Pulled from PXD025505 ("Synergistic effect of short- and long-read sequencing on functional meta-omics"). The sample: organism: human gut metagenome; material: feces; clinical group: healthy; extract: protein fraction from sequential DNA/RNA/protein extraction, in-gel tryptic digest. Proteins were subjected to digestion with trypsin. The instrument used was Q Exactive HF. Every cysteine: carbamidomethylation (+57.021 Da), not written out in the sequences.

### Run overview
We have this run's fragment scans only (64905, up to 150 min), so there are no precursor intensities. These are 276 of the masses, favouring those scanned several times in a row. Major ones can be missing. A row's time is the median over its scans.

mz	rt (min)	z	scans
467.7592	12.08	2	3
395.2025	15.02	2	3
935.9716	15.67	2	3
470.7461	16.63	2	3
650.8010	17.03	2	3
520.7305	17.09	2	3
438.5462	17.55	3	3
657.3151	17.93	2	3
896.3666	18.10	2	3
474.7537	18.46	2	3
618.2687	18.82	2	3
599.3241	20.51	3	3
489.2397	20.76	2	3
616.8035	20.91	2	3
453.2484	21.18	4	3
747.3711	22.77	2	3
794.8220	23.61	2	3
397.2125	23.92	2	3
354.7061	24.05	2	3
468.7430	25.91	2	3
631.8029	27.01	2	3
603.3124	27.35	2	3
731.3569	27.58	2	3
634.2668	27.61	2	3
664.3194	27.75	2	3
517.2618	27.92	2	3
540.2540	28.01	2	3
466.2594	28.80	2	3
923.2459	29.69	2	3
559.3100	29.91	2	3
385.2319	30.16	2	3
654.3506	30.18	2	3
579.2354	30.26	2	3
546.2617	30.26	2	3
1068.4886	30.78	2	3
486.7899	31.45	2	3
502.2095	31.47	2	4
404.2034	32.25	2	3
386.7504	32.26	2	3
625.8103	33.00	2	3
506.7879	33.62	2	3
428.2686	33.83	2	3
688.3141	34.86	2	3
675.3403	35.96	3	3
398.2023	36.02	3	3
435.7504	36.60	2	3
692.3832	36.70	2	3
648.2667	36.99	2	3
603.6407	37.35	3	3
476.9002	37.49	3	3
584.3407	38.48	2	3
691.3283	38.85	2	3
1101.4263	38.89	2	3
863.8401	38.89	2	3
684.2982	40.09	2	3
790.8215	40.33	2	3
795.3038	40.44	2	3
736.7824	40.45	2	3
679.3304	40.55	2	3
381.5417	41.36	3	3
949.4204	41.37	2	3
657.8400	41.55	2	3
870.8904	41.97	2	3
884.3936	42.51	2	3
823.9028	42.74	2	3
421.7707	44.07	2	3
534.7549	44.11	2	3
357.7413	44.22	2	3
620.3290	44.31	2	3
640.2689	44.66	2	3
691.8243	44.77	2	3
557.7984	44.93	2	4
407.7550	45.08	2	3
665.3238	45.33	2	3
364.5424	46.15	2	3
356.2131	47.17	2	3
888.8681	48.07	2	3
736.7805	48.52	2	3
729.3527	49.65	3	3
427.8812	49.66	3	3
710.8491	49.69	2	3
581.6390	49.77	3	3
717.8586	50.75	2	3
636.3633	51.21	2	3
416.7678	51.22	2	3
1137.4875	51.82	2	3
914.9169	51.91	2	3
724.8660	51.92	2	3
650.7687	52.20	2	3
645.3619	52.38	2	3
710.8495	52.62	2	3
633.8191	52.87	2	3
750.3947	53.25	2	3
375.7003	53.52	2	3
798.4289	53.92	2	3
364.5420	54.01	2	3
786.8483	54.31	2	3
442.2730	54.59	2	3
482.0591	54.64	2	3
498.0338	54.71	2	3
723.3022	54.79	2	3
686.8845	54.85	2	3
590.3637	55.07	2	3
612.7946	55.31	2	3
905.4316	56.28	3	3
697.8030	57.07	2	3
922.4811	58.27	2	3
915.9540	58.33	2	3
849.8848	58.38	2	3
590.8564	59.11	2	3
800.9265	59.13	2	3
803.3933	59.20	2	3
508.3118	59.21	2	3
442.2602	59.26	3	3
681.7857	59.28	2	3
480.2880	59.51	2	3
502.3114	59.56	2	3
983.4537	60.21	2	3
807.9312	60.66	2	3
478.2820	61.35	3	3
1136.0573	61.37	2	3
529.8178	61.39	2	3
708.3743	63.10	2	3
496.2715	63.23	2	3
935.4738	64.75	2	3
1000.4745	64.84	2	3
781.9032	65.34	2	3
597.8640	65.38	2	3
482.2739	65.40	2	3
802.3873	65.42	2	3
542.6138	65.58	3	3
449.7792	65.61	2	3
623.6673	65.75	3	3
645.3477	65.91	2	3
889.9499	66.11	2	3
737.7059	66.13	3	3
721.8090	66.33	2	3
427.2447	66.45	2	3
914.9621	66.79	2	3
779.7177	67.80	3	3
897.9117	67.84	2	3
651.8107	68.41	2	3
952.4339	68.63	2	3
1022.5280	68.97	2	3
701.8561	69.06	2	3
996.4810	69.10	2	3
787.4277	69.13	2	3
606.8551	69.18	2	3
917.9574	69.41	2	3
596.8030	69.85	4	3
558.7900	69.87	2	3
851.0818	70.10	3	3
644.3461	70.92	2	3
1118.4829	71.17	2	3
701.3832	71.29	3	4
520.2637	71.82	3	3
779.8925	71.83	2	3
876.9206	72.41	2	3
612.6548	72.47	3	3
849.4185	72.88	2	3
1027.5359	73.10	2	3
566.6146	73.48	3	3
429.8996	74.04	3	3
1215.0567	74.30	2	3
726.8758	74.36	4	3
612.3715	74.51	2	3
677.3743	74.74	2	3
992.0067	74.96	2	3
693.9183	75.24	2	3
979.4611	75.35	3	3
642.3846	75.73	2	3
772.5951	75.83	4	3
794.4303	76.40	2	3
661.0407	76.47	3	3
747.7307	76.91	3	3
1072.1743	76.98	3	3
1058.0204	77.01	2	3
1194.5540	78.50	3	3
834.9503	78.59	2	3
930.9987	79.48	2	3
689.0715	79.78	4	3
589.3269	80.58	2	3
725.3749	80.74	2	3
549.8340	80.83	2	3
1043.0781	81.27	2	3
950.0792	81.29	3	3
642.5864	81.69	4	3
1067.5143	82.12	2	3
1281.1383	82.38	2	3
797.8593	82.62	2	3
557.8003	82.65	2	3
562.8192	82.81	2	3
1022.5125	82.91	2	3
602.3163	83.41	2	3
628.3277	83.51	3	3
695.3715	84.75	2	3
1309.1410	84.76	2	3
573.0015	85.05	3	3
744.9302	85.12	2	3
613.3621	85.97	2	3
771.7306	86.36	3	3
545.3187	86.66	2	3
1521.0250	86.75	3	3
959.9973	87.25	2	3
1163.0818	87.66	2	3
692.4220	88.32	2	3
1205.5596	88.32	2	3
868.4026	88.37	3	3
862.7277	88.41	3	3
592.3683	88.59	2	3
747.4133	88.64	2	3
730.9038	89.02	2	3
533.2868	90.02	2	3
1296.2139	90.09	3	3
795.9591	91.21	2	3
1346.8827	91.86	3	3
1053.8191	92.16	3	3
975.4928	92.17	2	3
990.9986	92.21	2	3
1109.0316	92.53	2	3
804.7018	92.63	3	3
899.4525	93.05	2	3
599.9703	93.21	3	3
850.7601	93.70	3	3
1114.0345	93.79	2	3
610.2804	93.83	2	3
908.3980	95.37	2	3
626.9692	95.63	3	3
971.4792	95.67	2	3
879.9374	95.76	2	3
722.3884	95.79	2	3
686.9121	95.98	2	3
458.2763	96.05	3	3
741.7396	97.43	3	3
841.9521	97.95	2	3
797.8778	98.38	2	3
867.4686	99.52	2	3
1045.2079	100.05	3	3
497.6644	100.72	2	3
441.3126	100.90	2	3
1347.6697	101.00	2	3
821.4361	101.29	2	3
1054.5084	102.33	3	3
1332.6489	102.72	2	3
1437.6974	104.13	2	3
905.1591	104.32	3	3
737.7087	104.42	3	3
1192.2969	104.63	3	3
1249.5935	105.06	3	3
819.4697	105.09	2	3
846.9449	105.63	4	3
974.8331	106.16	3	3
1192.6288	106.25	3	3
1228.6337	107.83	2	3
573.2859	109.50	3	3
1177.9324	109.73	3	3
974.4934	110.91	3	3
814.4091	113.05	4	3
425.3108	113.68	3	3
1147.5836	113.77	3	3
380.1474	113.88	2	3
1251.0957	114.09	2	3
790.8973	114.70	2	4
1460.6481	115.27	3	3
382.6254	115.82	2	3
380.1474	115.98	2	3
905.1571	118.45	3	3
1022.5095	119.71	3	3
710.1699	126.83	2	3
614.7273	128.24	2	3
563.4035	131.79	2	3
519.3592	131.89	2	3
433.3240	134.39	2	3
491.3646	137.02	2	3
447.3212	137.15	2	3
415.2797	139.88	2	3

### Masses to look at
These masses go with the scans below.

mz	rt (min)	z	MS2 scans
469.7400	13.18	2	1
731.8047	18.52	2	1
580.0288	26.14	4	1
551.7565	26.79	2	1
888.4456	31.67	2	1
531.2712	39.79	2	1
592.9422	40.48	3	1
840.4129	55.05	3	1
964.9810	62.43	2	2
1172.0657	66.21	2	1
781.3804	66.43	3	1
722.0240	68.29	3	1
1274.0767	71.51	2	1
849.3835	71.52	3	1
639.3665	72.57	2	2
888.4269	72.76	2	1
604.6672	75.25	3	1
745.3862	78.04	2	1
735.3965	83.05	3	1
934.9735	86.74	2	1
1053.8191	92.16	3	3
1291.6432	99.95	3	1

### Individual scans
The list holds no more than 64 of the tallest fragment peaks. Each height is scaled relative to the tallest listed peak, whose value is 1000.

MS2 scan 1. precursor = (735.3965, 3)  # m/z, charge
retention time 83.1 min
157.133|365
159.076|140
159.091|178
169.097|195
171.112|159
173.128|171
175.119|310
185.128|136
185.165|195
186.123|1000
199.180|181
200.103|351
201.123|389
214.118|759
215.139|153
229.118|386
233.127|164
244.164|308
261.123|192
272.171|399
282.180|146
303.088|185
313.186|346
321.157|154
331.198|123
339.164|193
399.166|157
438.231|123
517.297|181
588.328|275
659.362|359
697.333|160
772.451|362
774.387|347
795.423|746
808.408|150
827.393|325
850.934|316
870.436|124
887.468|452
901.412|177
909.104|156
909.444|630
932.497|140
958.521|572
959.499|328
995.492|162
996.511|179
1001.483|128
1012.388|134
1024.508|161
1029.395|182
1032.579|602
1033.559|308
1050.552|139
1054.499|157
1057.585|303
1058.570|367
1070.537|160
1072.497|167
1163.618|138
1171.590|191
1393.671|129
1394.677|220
Marked peaks:
mz,ion
339.164,b6-H2O^2
517.297,y5
588.328,y6
659.362,y7
772.451,y8
808.408,b7
870.436,b16-H2O^2
909.444,b8
1032.579,y10
1054.499,b9-H2O
1072.497,b9
1171.590,b10
Interpretation: NALCVHLTYVPYLAAAGELK via the M+1 peak, fairly high, 90%

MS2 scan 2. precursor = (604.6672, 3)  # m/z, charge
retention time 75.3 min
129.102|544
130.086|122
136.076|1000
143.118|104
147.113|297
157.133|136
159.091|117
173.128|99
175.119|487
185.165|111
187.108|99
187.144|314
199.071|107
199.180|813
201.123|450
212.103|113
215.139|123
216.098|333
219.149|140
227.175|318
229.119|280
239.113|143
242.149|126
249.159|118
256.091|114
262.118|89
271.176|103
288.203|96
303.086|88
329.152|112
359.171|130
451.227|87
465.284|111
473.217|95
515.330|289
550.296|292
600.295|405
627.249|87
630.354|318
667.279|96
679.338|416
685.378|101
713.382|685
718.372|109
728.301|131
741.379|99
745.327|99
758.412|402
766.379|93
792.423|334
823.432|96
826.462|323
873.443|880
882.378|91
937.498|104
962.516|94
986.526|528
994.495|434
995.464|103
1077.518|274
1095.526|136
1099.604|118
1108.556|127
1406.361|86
Marked peaks:
mz,ion
175.119,y1
271.176,y2-NH3
288.203,y2
515.330,y4
600.295,b6
630.354,y5
713.382,b7
741.379,y6-NH3
758.412,y6
826.462,b8
873.443,y7
986.526,y8
1099.604,y9
Interpretation: GKDADILILDQDLNIR, high, 99%

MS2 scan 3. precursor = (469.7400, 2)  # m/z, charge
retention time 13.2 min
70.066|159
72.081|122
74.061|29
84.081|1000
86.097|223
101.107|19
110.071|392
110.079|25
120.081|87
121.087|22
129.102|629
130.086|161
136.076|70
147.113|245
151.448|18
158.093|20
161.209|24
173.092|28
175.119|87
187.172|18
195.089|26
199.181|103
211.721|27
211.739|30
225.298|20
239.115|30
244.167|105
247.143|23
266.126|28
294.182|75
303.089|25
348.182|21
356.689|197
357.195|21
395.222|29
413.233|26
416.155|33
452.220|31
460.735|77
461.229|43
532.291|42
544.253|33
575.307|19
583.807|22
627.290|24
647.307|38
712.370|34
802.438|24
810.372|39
Marked peaks:
mz,ion
74.061,T immonium
84.081,K-NH3 immonium
101.107,a1
110.071,H immonium
120.081,F immonium
129.102,y1-H2O
130.086,y1-NH3
136.076,Y immonium
147.113,y1
294.182,y2
395.222,y3
416.155,YDH internal
460.735,precursor-H2O^2
461.229,precursor-NH3^2
532.291,y4
544.253,b4
627.290,b5-H2O
647.307,y5
810.372,y6
Interpretation: KYDHTFK, high, 99%

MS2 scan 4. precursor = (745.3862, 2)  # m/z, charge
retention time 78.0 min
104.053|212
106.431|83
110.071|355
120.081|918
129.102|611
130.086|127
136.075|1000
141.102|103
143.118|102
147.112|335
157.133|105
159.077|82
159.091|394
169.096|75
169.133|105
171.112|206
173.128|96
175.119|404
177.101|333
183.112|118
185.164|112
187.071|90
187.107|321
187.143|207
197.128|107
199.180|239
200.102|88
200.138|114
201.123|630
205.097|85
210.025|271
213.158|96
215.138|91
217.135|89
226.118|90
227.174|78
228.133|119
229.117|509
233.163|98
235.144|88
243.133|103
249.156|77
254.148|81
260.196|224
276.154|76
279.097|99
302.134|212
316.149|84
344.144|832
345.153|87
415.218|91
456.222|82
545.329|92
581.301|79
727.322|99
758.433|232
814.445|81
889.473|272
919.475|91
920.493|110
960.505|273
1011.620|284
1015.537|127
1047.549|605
Marked peaks:
mz,ion
104.053,M immonium
129.102,y1-H2O
130.086,y1-NH3
147.112,y1
201.123,a2
229.117,b2
260.196,y2
302.134,DVS internal
316.149,a3
344.144,b3
545.329,y5
758.433,y7
889.473,y8
960.505,y9
1047.549,y10
Interpretation: LDDVSAMNVGDILK, fairly high, 90%

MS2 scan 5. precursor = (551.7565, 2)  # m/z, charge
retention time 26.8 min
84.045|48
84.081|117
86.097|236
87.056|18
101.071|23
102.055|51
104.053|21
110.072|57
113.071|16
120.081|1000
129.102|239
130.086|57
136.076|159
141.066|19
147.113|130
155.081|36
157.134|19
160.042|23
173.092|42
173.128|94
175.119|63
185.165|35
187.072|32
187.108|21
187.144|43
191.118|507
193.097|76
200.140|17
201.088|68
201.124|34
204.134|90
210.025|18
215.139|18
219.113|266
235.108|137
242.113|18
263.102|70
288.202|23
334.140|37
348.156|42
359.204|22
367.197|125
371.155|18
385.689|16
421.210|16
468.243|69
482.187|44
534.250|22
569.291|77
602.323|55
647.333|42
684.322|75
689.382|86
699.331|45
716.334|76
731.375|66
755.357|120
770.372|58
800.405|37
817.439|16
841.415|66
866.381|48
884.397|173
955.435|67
Marked peaks:
mz,ion
84.045,E-H2O immonium
84.081,K-NH3 immonium
102.055,E immonium
120.081,F immonium
129.102,y1-H2O
130.086,y1-NH3
136.076,Y immonium
147.113,y1
173.092,AE-CO internal
187.072,AD internal
187.108,y2-NH3
191.118,a2
201.088,AE internal
204.134,y2
219.113,b2
348.156,b3
367.197,y3
468.243,y4
569.291,y5
684.322,y6
755.357,y7
866.381,y8-H2O
884.397,y8
955.435,y9
Interpretation: FAEADTTYGK, high, 99%

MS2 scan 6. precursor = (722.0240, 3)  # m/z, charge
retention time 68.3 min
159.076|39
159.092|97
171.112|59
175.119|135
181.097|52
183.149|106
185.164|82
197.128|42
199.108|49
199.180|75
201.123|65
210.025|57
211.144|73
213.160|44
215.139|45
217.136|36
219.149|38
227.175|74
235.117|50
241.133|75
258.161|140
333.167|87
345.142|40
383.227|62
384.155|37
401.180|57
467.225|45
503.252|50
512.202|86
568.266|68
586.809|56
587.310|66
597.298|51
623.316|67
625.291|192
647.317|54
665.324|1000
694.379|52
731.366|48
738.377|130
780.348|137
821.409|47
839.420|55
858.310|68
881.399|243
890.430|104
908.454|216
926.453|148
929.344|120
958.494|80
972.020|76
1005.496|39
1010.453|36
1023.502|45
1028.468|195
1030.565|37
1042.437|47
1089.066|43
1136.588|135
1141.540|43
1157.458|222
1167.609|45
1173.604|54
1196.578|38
Marked peaks:
mz,ion
171.112,PT-CO internal
175.119,y1
181.097,PT-H2O internal
183.149,PL-CO internal
197.128,IT-H2O internal
199.108,PT internal
199.180,II-CO internal
211.144,PL internal
215.139,IT internal
227.175,II internal
333.167,y5^2
467.225,y3
503.252,b10-H2O^2
512.202,b5
568.266,y4
597.298,a6
625.291,b6
647.317,y5-H2O
665.324,y5
738.377,b7
780.348,y6
821.409,b8-H2O
839.420,b8
881.399,y7
908.454,b9-H2O
926.453,b9
1005.496,b10-H2O
1010.453,y8-H2O
1023.502,b10
1028.468,y8
1136.588,b11
1141.540,y9
Interpretation: STADHIITSPLFTDPTYER, high, 99%

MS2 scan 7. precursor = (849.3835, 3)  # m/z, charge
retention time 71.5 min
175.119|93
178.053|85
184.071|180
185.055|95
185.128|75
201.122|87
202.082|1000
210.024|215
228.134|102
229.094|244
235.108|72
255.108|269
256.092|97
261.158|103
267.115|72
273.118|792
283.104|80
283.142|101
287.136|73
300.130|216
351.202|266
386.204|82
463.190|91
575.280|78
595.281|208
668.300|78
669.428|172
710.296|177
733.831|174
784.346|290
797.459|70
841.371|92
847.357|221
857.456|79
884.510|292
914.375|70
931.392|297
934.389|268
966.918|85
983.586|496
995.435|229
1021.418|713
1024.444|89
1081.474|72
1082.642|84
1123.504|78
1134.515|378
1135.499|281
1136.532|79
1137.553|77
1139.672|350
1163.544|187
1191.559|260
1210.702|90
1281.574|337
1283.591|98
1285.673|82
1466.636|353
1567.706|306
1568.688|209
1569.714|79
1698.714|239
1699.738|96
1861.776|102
Marked peaks:
mz,ion
184.071,b2-H2O
185.055,b2-NH3
185.128,AL internal
201.122,LS internal
202.082,b2
228.134,LN internal
229.094,NN internal
235.108,AY internal
255.108,b3-H2O
256.092,b3-NH3
261.158,FL internal
273.118,b3
287.136,TGQ internal
300.130,NNA internal
351.202,y3
386.204,b4
463.190,NNAY internal
595.281,y5
668.300,b7-NH3
710.296,y6
733.831,y13^2
784.346,y14^2
841.371,y15-NH3^2
847.357,y7
931.392,y16^2
934.389,y8
966.918,y17^2
1021.418,y9
1134.515,y10
1281.574,y11
1466.636,y13
1567.706,y14
1698.714,y15
1861.776,y16
Interpretation: NSALNNAYMTGQFLSSHDEDGFK, high, 99%

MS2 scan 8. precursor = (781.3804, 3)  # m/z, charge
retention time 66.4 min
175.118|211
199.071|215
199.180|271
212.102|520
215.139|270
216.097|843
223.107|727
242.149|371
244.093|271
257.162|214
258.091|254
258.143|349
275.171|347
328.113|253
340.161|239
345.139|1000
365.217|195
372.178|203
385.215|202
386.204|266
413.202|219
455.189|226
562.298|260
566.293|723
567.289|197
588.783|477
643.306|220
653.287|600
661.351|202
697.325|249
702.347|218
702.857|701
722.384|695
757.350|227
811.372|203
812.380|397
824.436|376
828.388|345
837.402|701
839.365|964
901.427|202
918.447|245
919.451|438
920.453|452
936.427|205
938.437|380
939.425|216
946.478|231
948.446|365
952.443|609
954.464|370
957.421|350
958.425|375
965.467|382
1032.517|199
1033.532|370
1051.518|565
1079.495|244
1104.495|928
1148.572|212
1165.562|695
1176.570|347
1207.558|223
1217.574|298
Marked peaks:
mz,ion
257.162,y2-H2O
258.143,y2-NH3
275.171,y2
340.161,PNQ internal
385.215,y3-H2O
386.204,y3-NH3
455.189,PNQD internal
566.293,y4
588.783,y10^2
653.287,b6
722.384,y6
811.372,a7
812.380,a7 iso1
837.402,y7
839.365,b7
948.446,y8-NH3
952.443,b8
965.467,y8
1051.518,b9
1079.495,y9
1165.562,b10
1176.570,y10
Interpretation: DGTEIHWIVNPNQDGVYQQK via the M+1 peak, high, 99%

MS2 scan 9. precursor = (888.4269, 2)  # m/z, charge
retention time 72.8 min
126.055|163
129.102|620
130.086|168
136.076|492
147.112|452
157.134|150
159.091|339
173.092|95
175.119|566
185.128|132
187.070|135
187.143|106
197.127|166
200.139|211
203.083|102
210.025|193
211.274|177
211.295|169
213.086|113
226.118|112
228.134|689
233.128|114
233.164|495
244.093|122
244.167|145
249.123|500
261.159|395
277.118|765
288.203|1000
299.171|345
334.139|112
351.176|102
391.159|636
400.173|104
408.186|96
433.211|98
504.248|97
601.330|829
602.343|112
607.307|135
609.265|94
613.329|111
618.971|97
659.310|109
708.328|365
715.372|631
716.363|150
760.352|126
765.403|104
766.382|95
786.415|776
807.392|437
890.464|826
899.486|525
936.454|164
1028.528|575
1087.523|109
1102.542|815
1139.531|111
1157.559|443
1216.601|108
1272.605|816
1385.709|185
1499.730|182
Marked peaks:
mz,ion
157.134,LA-CO internal
175.119,y1
185.128,LA internal
200.139,NL-CO internal
228.134,NL internal
244.093,EN internal
249.123,a2
277.118,b2
288.203,y2
299.171,LAN internal
391.159,b3
504.248,b4
601.330,y5
715.372,y6
786.415,y7
899.486,y8
1028.528,y9
1272.605,y11
1499.730,y13
Interpretation: FENLDEELANPTDLR, high, 99%

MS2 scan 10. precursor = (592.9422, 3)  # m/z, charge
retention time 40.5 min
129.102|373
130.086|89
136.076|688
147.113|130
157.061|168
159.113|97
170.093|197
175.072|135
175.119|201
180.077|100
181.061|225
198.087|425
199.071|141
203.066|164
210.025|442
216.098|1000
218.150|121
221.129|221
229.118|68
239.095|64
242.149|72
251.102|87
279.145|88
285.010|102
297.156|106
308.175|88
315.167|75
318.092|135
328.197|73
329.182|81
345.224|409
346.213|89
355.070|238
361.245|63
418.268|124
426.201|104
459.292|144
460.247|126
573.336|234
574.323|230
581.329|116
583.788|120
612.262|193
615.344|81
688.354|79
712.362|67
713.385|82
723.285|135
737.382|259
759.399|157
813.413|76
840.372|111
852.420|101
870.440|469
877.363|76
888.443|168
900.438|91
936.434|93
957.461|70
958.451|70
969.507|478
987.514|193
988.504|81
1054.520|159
Marked peaks:
mz,ion
129.102,y1-H2O
130.086,y1-NH3
136.076,Y immonium
147.113,y1
175.072,a2
203.066,b2
218.150,y2
279.145,y5-NH3^2
318.092,b3
328.197,y3-H2O
329.182,y3-NH3
346.213,y3
459.292,y4
574.323,y5
723.285,b6
737.382,y6
877.363,b8
900.438,y7
957.461,y8
1054.520,y9
Interpretation: SDDYKNPGYYDIQAK, high, 99%

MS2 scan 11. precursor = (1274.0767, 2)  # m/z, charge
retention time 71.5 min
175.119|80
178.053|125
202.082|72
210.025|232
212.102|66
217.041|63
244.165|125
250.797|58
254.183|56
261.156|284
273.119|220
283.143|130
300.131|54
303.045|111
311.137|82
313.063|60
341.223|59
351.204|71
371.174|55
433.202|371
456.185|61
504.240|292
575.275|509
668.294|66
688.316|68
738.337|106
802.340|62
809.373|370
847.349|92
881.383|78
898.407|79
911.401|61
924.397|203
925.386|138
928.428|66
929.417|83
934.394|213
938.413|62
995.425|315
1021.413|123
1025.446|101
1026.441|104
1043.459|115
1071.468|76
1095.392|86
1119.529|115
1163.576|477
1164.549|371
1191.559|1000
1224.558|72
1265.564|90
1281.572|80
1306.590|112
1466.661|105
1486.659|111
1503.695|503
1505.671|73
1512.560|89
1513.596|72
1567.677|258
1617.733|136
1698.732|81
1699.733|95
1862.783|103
Marked peaks:
mz,ion
202.082,b2
273.119,b3
351.204,y3
668.294,b7-NH3
847.349,y7
934.394,y8
1021.413,y9
1265.564,b12
1281.572,y11
1466.661,y13
1567.677,y14
1698.732,y15
1699.733,y15 iso1
Interpretation: NSALNNAYMTGQFLSSHDEDGFK via the M+1 peak, fairly high, 90%

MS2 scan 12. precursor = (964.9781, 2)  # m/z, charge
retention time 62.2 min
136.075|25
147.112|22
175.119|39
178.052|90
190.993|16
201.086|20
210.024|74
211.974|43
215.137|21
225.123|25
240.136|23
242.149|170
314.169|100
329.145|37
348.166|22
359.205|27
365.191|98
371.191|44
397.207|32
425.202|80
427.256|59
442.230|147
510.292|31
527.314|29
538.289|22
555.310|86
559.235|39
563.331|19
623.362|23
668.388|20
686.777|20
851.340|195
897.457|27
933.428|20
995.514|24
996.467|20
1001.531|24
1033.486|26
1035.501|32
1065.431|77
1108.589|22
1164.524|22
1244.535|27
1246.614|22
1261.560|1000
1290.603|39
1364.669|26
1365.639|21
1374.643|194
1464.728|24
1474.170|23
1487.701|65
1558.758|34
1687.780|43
Marked peaks:
mz,ion
136.075,Y immonium
175.119,y1
201.086,EA internal
225.123,b2-NH3
242.149,b2
314.169,EAL internal
329.145,QEA internal
371.191,b3
425.202,b4-NH3
427.256,EALL internal
442.230,b4
527.314,a5
538.289,b5-NH3
555.310,b5
559.235,y4
668.388,b6
851.340,y6
1065.431,y8
1164.524,y9
1244.535,y10-NH3
1261.560,y10
1374.643,y11
1487.701,y12
1558.758,y13
1687.780,y14
Interpretation: LQEALLPVVDYEHCSR, high, 99%

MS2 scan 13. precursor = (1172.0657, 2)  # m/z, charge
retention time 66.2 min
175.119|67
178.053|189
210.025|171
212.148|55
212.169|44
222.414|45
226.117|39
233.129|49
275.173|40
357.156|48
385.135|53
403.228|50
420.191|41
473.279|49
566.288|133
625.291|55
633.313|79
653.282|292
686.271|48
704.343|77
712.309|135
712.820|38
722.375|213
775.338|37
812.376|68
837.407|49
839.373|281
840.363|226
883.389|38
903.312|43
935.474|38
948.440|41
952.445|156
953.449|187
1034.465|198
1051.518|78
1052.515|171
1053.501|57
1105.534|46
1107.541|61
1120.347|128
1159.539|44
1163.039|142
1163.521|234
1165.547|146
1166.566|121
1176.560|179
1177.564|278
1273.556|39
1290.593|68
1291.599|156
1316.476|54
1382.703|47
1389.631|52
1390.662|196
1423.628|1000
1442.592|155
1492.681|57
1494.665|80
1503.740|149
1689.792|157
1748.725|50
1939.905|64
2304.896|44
Marked peaks:
mz,ion
275.173,y2
385.135,b4-H2O
403.228,y3
566.288,y4
625.291,a6
653.282,b6
722.375,y6
837.407,y7
839.373,b7
948.440,y8-NH3
952.445,b8
953.449,b8 iso1
1034.465,b18^2
1051.518,b9
1052.515,b9 iso1
1105.534,y19-NH3^2
1159.539,y10-NH3
1163.039,precursor-NH3^2
1166.566,b10
1176.560,y10
1177.564,y10 iso1
1273.556,y11-H2O
1291.599,y11
1390.662,y12
1503.740,y13
1689.792,y14
1939.905,b17
Interpretation: DGTEIHWIVN(deam)PNQDGVYQQK via the M+1 peak, medium, 75%; or DGTEIHWIVNPN(deam)QDGVYQQK via the M+1 peak, very low, 10%; or anything else, very low, 15%

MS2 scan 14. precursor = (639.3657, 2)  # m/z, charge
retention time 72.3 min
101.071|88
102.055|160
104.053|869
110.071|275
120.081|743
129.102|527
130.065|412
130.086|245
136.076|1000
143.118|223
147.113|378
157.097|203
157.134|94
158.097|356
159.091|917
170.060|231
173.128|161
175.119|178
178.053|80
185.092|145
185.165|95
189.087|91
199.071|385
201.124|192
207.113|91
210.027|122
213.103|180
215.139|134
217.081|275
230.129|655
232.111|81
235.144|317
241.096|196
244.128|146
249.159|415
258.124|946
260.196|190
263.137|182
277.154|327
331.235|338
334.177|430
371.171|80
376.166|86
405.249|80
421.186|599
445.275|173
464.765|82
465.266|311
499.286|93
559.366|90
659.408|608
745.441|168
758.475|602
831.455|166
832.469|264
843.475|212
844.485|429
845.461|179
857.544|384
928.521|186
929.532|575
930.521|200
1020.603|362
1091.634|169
Marked peaks:
mz,ion
129.102,y1-H2O
130.086,y1-NH3
136.076,Y immonium
147.113,y1
159.091,W immonium
230.129,a2
244.128,VGS internal
258.124,b2
260.196,y2
331.235,y3
334.177,AYV internal
421.186,b3
659.408,y7
758.475,y8
857.544,y9
1020.603,y10
Interpretation: WAYVVGSAIALK, high, 99%

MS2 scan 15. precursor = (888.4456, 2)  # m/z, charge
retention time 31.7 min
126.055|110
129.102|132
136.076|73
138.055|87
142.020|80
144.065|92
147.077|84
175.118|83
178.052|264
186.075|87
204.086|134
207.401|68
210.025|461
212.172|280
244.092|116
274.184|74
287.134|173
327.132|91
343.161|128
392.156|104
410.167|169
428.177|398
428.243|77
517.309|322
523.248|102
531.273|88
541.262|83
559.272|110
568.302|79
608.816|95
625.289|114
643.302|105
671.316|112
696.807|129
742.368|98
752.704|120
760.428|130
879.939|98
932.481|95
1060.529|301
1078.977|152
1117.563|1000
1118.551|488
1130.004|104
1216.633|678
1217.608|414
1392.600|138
Marked peaks:
mz,ion
175.118,y1
244.092,b2
327.132,b3-H2O
428.177,b4-H2O
517.309,y5
531.273,a5
541.262,b5-H2O
559.272,b5
608.816,y13^2
760.428,y7
932.481,y9
1060.529,y11
1117.563,y12
1216.633,y13
Interpretation: ENTTIVGGAGDKDAIASR via the M+1 peak, fairly high, 90%

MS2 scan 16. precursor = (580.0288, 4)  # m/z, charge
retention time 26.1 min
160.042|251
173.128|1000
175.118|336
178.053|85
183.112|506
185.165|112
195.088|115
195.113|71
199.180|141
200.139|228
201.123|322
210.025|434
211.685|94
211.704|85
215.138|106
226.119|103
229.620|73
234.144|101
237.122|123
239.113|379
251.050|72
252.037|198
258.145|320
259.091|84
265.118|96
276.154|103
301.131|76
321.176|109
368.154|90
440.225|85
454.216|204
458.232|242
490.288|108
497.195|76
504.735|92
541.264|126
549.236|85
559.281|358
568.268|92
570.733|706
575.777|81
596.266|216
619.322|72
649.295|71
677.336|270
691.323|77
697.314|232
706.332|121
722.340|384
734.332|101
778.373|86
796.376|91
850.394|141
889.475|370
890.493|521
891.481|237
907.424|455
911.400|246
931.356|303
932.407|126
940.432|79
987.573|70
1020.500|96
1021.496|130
Marked peaks:
mz,ion
173.128,a2
183.112,b2-H2O
201.123,b2
229.620,y4^2
234.144,y2
237.122,YT-CO internal
239.113,TH internal
258.145,KE internal
259.091,EE internal
265.118,YT internal
321.176,y3
368.154,THE internal
440.225,y4-H2O
454.216,y9^2
458.232,y4
497.195,THEE internal
504.735,y18^4
541.264,y5-H2O
559.281,y5
568.268,b5
575.777,precursor-NH3^4
649.295,b11^2
697.314,b6
706.332,y19^3
722.340,y6
778.373,b7-H2O
796.376,b7
850.394,y8
907.424,y9
911.400,b8
1020.500,y10
1021.496,b9-H2O
Interpretation: TVTHEEVDKEELGGAYTHSSK, high, 99%

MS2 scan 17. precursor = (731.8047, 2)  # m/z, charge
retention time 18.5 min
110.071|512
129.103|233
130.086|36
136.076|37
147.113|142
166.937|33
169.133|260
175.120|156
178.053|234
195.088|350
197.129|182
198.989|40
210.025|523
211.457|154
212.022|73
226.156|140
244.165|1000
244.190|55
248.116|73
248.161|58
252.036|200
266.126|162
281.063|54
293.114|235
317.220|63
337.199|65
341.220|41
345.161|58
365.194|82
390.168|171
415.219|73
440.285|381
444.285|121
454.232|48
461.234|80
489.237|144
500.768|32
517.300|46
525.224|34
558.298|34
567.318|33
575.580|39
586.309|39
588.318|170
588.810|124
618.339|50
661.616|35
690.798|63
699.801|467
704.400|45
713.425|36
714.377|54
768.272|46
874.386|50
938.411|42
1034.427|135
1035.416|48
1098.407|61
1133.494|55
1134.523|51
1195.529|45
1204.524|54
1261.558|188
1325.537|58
Marked peaks:
mz,ion
110.071,H immonium
175.120,y1
195.088,b2
248.116,b3-H2O
266.126,b3
337.199,a4
365.194,b4
525.224,b5
699.801,precursor-CH4SO^2
768.272,y6
874.386,y8-CH4SO
1098.407,y9
1204.524,y11-CH4SO
1325.537,y12
Interpretation: HGAVCGLCGNM(ox)DR, high, 99%

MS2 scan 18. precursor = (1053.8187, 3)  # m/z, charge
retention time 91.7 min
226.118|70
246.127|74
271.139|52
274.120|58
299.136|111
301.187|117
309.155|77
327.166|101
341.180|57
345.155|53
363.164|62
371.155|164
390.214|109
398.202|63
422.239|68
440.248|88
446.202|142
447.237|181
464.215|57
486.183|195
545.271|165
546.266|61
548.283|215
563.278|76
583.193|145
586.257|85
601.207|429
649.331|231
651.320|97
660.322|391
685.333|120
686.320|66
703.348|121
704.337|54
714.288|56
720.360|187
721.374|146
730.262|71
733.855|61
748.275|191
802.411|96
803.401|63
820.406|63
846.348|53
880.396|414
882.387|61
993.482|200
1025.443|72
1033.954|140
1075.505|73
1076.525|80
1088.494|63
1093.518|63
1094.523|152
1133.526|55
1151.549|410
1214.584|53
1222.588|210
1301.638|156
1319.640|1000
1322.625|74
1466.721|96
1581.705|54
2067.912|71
Marked peaks:
mz,ion
226.118,PAG internal
246.127,CL-CO internal
274.120,CL internal
327.166,PAGT internal
345.155,b3-H2O
363.164,b3
371.155,PSAD internal
390.214,y3
440.248,PAGTL internal
446.202,b4-H2O
447.237,y4
464.215,b4
486.183,PSADD internal
545.271,b5-H2O
546.266,b5-NH3
548.283,y5
563.278,b5
601.207,PSADDD internal
649.331,y6
651.320,y13-H2O^2
660.322,y13^2
703.348,b7-H2O
704.337,b7-NH3
720.360,y7
733.855,y14^2
802.411,b8-H2O
803.401,b8-NH3
820.406,b8
880.396,y8
993.482,y9
1025.443,y20-NH3^2
1033.954,y20^2
1075.505,b10-H2O
1076.525,b10-NH3
1093.518,b10
1094.523,y10
1133.526,y11-H2O
1151.549,y11
1222.588,y12
1301.638,y13-H2O
1319.640,y13
1466.721,y14
1581.705,y15
Interpretation: FSQTVSAVCLPSADDDFPAGTLCATTGWGK, high, 99%

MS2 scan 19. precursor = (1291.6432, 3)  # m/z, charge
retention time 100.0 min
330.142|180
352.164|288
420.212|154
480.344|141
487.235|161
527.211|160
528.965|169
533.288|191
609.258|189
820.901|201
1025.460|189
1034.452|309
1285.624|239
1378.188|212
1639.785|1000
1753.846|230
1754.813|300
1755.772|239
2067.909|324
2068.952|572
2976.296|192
Marked peaks:
mz,ion
330.142,b3
420.212,y4
527.211,b5-H2O
533.288,y5
1285.624,y12
1639.785,y15
1753.846,y16
2068.952,y18
Interpretation: NTNNTVFNVNPVVYGAVEWNPAWNETTGHILTGDK via the M+1 peak, low, 40%; or NTNNTVFNVNPVVYGAVEWN(deam)PAWNETTGHILTGDK, very low, 5%; or anything else, low, 55%
Deamidation and a 13C precursor both add about 1 Da.

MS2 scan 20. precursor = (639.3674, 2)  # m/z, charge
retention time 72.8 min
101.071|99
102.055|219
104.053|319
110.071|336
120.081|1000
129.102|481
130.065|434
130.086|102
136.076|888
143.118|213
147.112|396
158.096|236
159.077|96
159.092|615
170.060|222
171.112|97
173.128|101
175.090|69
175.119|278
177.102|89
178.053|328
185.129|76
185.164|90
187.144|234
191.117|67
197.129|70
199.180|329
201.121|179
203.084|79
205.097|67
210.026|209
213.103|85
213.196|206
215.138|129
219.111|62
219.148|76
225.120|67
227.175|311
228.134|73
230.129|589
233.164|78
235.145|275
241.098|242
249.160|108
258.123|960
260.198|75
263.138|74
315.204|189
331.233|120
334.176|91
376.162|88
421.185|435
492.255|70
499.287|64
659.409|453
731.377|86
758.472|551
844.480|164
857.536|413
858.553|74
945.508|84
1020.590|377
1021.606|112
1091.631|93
Same precursor as scan 14. Shared peaks include that scan's b3, y1, y2, y3, y7, y8, y9 and y10.
Marked peaks:
mz,ion
129.102,y1-H2O
130.086,y1-NH3
136.076,Y immonium
147.112,y1
159.077,SA internal
159.092,W immonium
230.129,a2
235.145,YV-CO internal
258.123,b2
260.198,y2
263.138,YV internal
331.233,y3
334.176,AYV internal
421.185,b3
659.409,y7
758.472,y8
857.536,y9
1020.590,y10
1091.631,y11
Interpretation: WAYVVGSAIALK, high, 99%

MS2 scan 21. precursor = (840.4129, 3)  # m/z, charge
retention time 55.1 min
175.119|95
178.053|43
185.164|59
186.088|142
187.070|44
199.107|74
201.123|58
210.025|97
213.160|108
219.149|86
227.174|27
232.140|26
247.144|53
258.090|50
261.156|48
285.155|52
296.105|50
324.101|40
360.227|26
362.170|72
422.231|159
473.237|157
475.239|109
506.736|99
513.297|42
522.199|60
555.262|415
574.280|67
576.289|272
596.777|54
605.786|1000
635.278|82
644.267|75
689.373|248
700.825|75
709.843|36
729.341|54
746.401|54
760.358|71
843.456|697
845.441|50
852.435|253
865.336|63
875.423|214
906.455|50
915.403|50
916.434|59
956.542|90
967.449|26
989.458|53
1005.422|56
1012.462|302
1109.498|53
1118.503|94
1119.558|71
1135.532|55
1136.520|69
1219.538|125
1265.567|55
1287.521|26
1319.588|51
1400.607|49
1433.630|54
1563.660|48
Marked peaks:
mz,ion
422.231,y9^2
635.278,b11-H2O^2
644.267,b11^2
700.825,b12^2
729.341,b6
746.401,y8
843.456,y9
915.403,b8
956.542,y10
1109.498,y21-NH3^2
1287.521,b11
1400.607,b12
1563.660,b13
Interpretation: QREESVGEEENLYIPPSSSLAGK, fairly high, 90%

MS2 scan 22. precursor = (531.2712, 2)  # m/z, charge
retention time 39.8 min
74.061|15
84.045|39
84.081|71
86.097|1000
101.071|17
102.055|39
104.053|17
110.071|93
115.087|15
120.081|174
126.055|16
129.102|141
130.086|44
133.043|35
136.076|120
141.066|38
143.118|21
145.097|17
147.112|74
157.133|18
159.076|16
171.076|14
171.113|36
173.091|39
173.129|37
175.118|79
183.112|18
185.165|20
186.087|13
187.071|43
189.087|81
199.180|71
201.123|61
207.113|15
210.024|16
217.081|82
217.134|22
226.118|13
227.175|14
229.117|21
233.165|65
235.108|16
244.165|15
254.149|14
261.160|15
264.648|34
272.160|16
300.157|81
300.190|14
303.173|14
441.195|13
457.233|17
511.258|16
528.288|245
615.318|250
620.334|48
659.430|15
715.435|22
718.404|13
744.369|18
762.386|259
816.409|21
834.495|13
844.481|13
Marked peaks: no assignments
Interpretation: no peptide assigned

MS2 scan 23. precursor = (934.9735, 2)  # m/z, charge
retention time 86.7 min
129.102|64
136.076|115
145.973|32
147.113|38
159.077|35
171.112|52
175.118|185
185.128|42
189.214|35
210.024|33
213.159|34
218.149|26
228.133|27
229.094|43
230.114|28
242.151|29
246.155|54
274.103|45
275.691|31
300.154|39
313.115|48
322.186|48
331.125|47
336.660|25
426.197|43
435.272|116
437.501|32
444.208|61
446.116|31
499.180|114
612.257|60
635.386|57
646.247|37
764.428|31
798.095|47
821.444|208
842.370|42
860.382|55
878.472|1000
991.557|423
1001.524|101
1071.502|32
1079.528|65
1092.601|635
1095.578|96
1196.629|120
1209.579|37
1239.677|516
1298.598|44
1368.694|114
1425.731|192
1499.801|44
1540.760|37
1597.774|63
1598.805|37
Marked peaks:
mz,ion
159.077,GT internal
171.112,b2
175.118,y1
213.159,VL internal
228.133,LGG internal
274.103,TGD internal
322.186,y2
331.125,GTGD internal
426.197,b5-H2O
435.272,y3
444.208,b5
612.257,b7-H2O
635.386,y5
764.428,y6
821.444,y7
860.382,b9-H2O
878.472,y8
991.557,y9
1092.601,y10
1239.677,y11
1425.731,y13
1540.760,y14
1597.774,y15
Interpretation: IGTGDGEFTLGGETVLFR, high, 99%

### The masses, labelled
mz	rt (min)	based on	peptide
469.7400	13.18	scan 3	KYDHTFK
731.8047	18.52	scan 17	HGAVCGLCGNM(ox)DR
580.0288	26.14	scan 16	TVTHEEVDKEELGGAYTHSSK
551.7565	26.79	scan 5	FAEADTTYGK
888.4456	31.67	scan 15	ENTTIVGGAGDKDAIASR via the M+1 peak
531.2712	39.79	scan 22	not assigned
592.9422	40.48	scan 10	SDDYKNPGYYDIQAK
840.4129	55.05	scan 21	QREESVGEEENLYIPPSSSLAGK
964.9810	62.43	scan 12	LQEALLPVVDYEHCSR
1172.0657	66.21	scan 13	DGTEIHWIVN(deam)PNQDGVYQQK via the M+1 peak (uncertain)
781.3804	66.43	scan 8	DGTEIHWIVNPNQDGVYQQK via the M+1 peak
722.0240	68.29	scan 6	STADHIITSPLFTDPTYER
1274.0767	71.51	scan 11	NSALNNAYMTGQFLSSHDEDGFK via the M+1 peak
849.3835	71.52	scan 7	NSALNNAYMTGQFLSSHDEDGFK
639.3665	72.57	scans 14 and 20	WAYVVGSAIALK
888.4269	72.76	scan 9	FENLDEELANPTDLR
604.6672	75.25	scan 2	GKDADILILDQDLNIR
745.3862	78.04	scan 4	LDDVSAMNVGDILK
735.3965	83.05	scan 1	NALCVHLTYVPYLAAAGELK via the M+1 peak
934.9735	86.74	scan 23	IGTGDGEFTLGGETVLFR
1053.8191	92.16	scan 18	FSQTVSAVCLPSADDDFPAGTLCATTGWGK
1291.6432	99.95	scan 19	NTNNTVFNVNPVVYGAVEWNPAWNETTGHILTGDK via the M+1 peak (only a guess)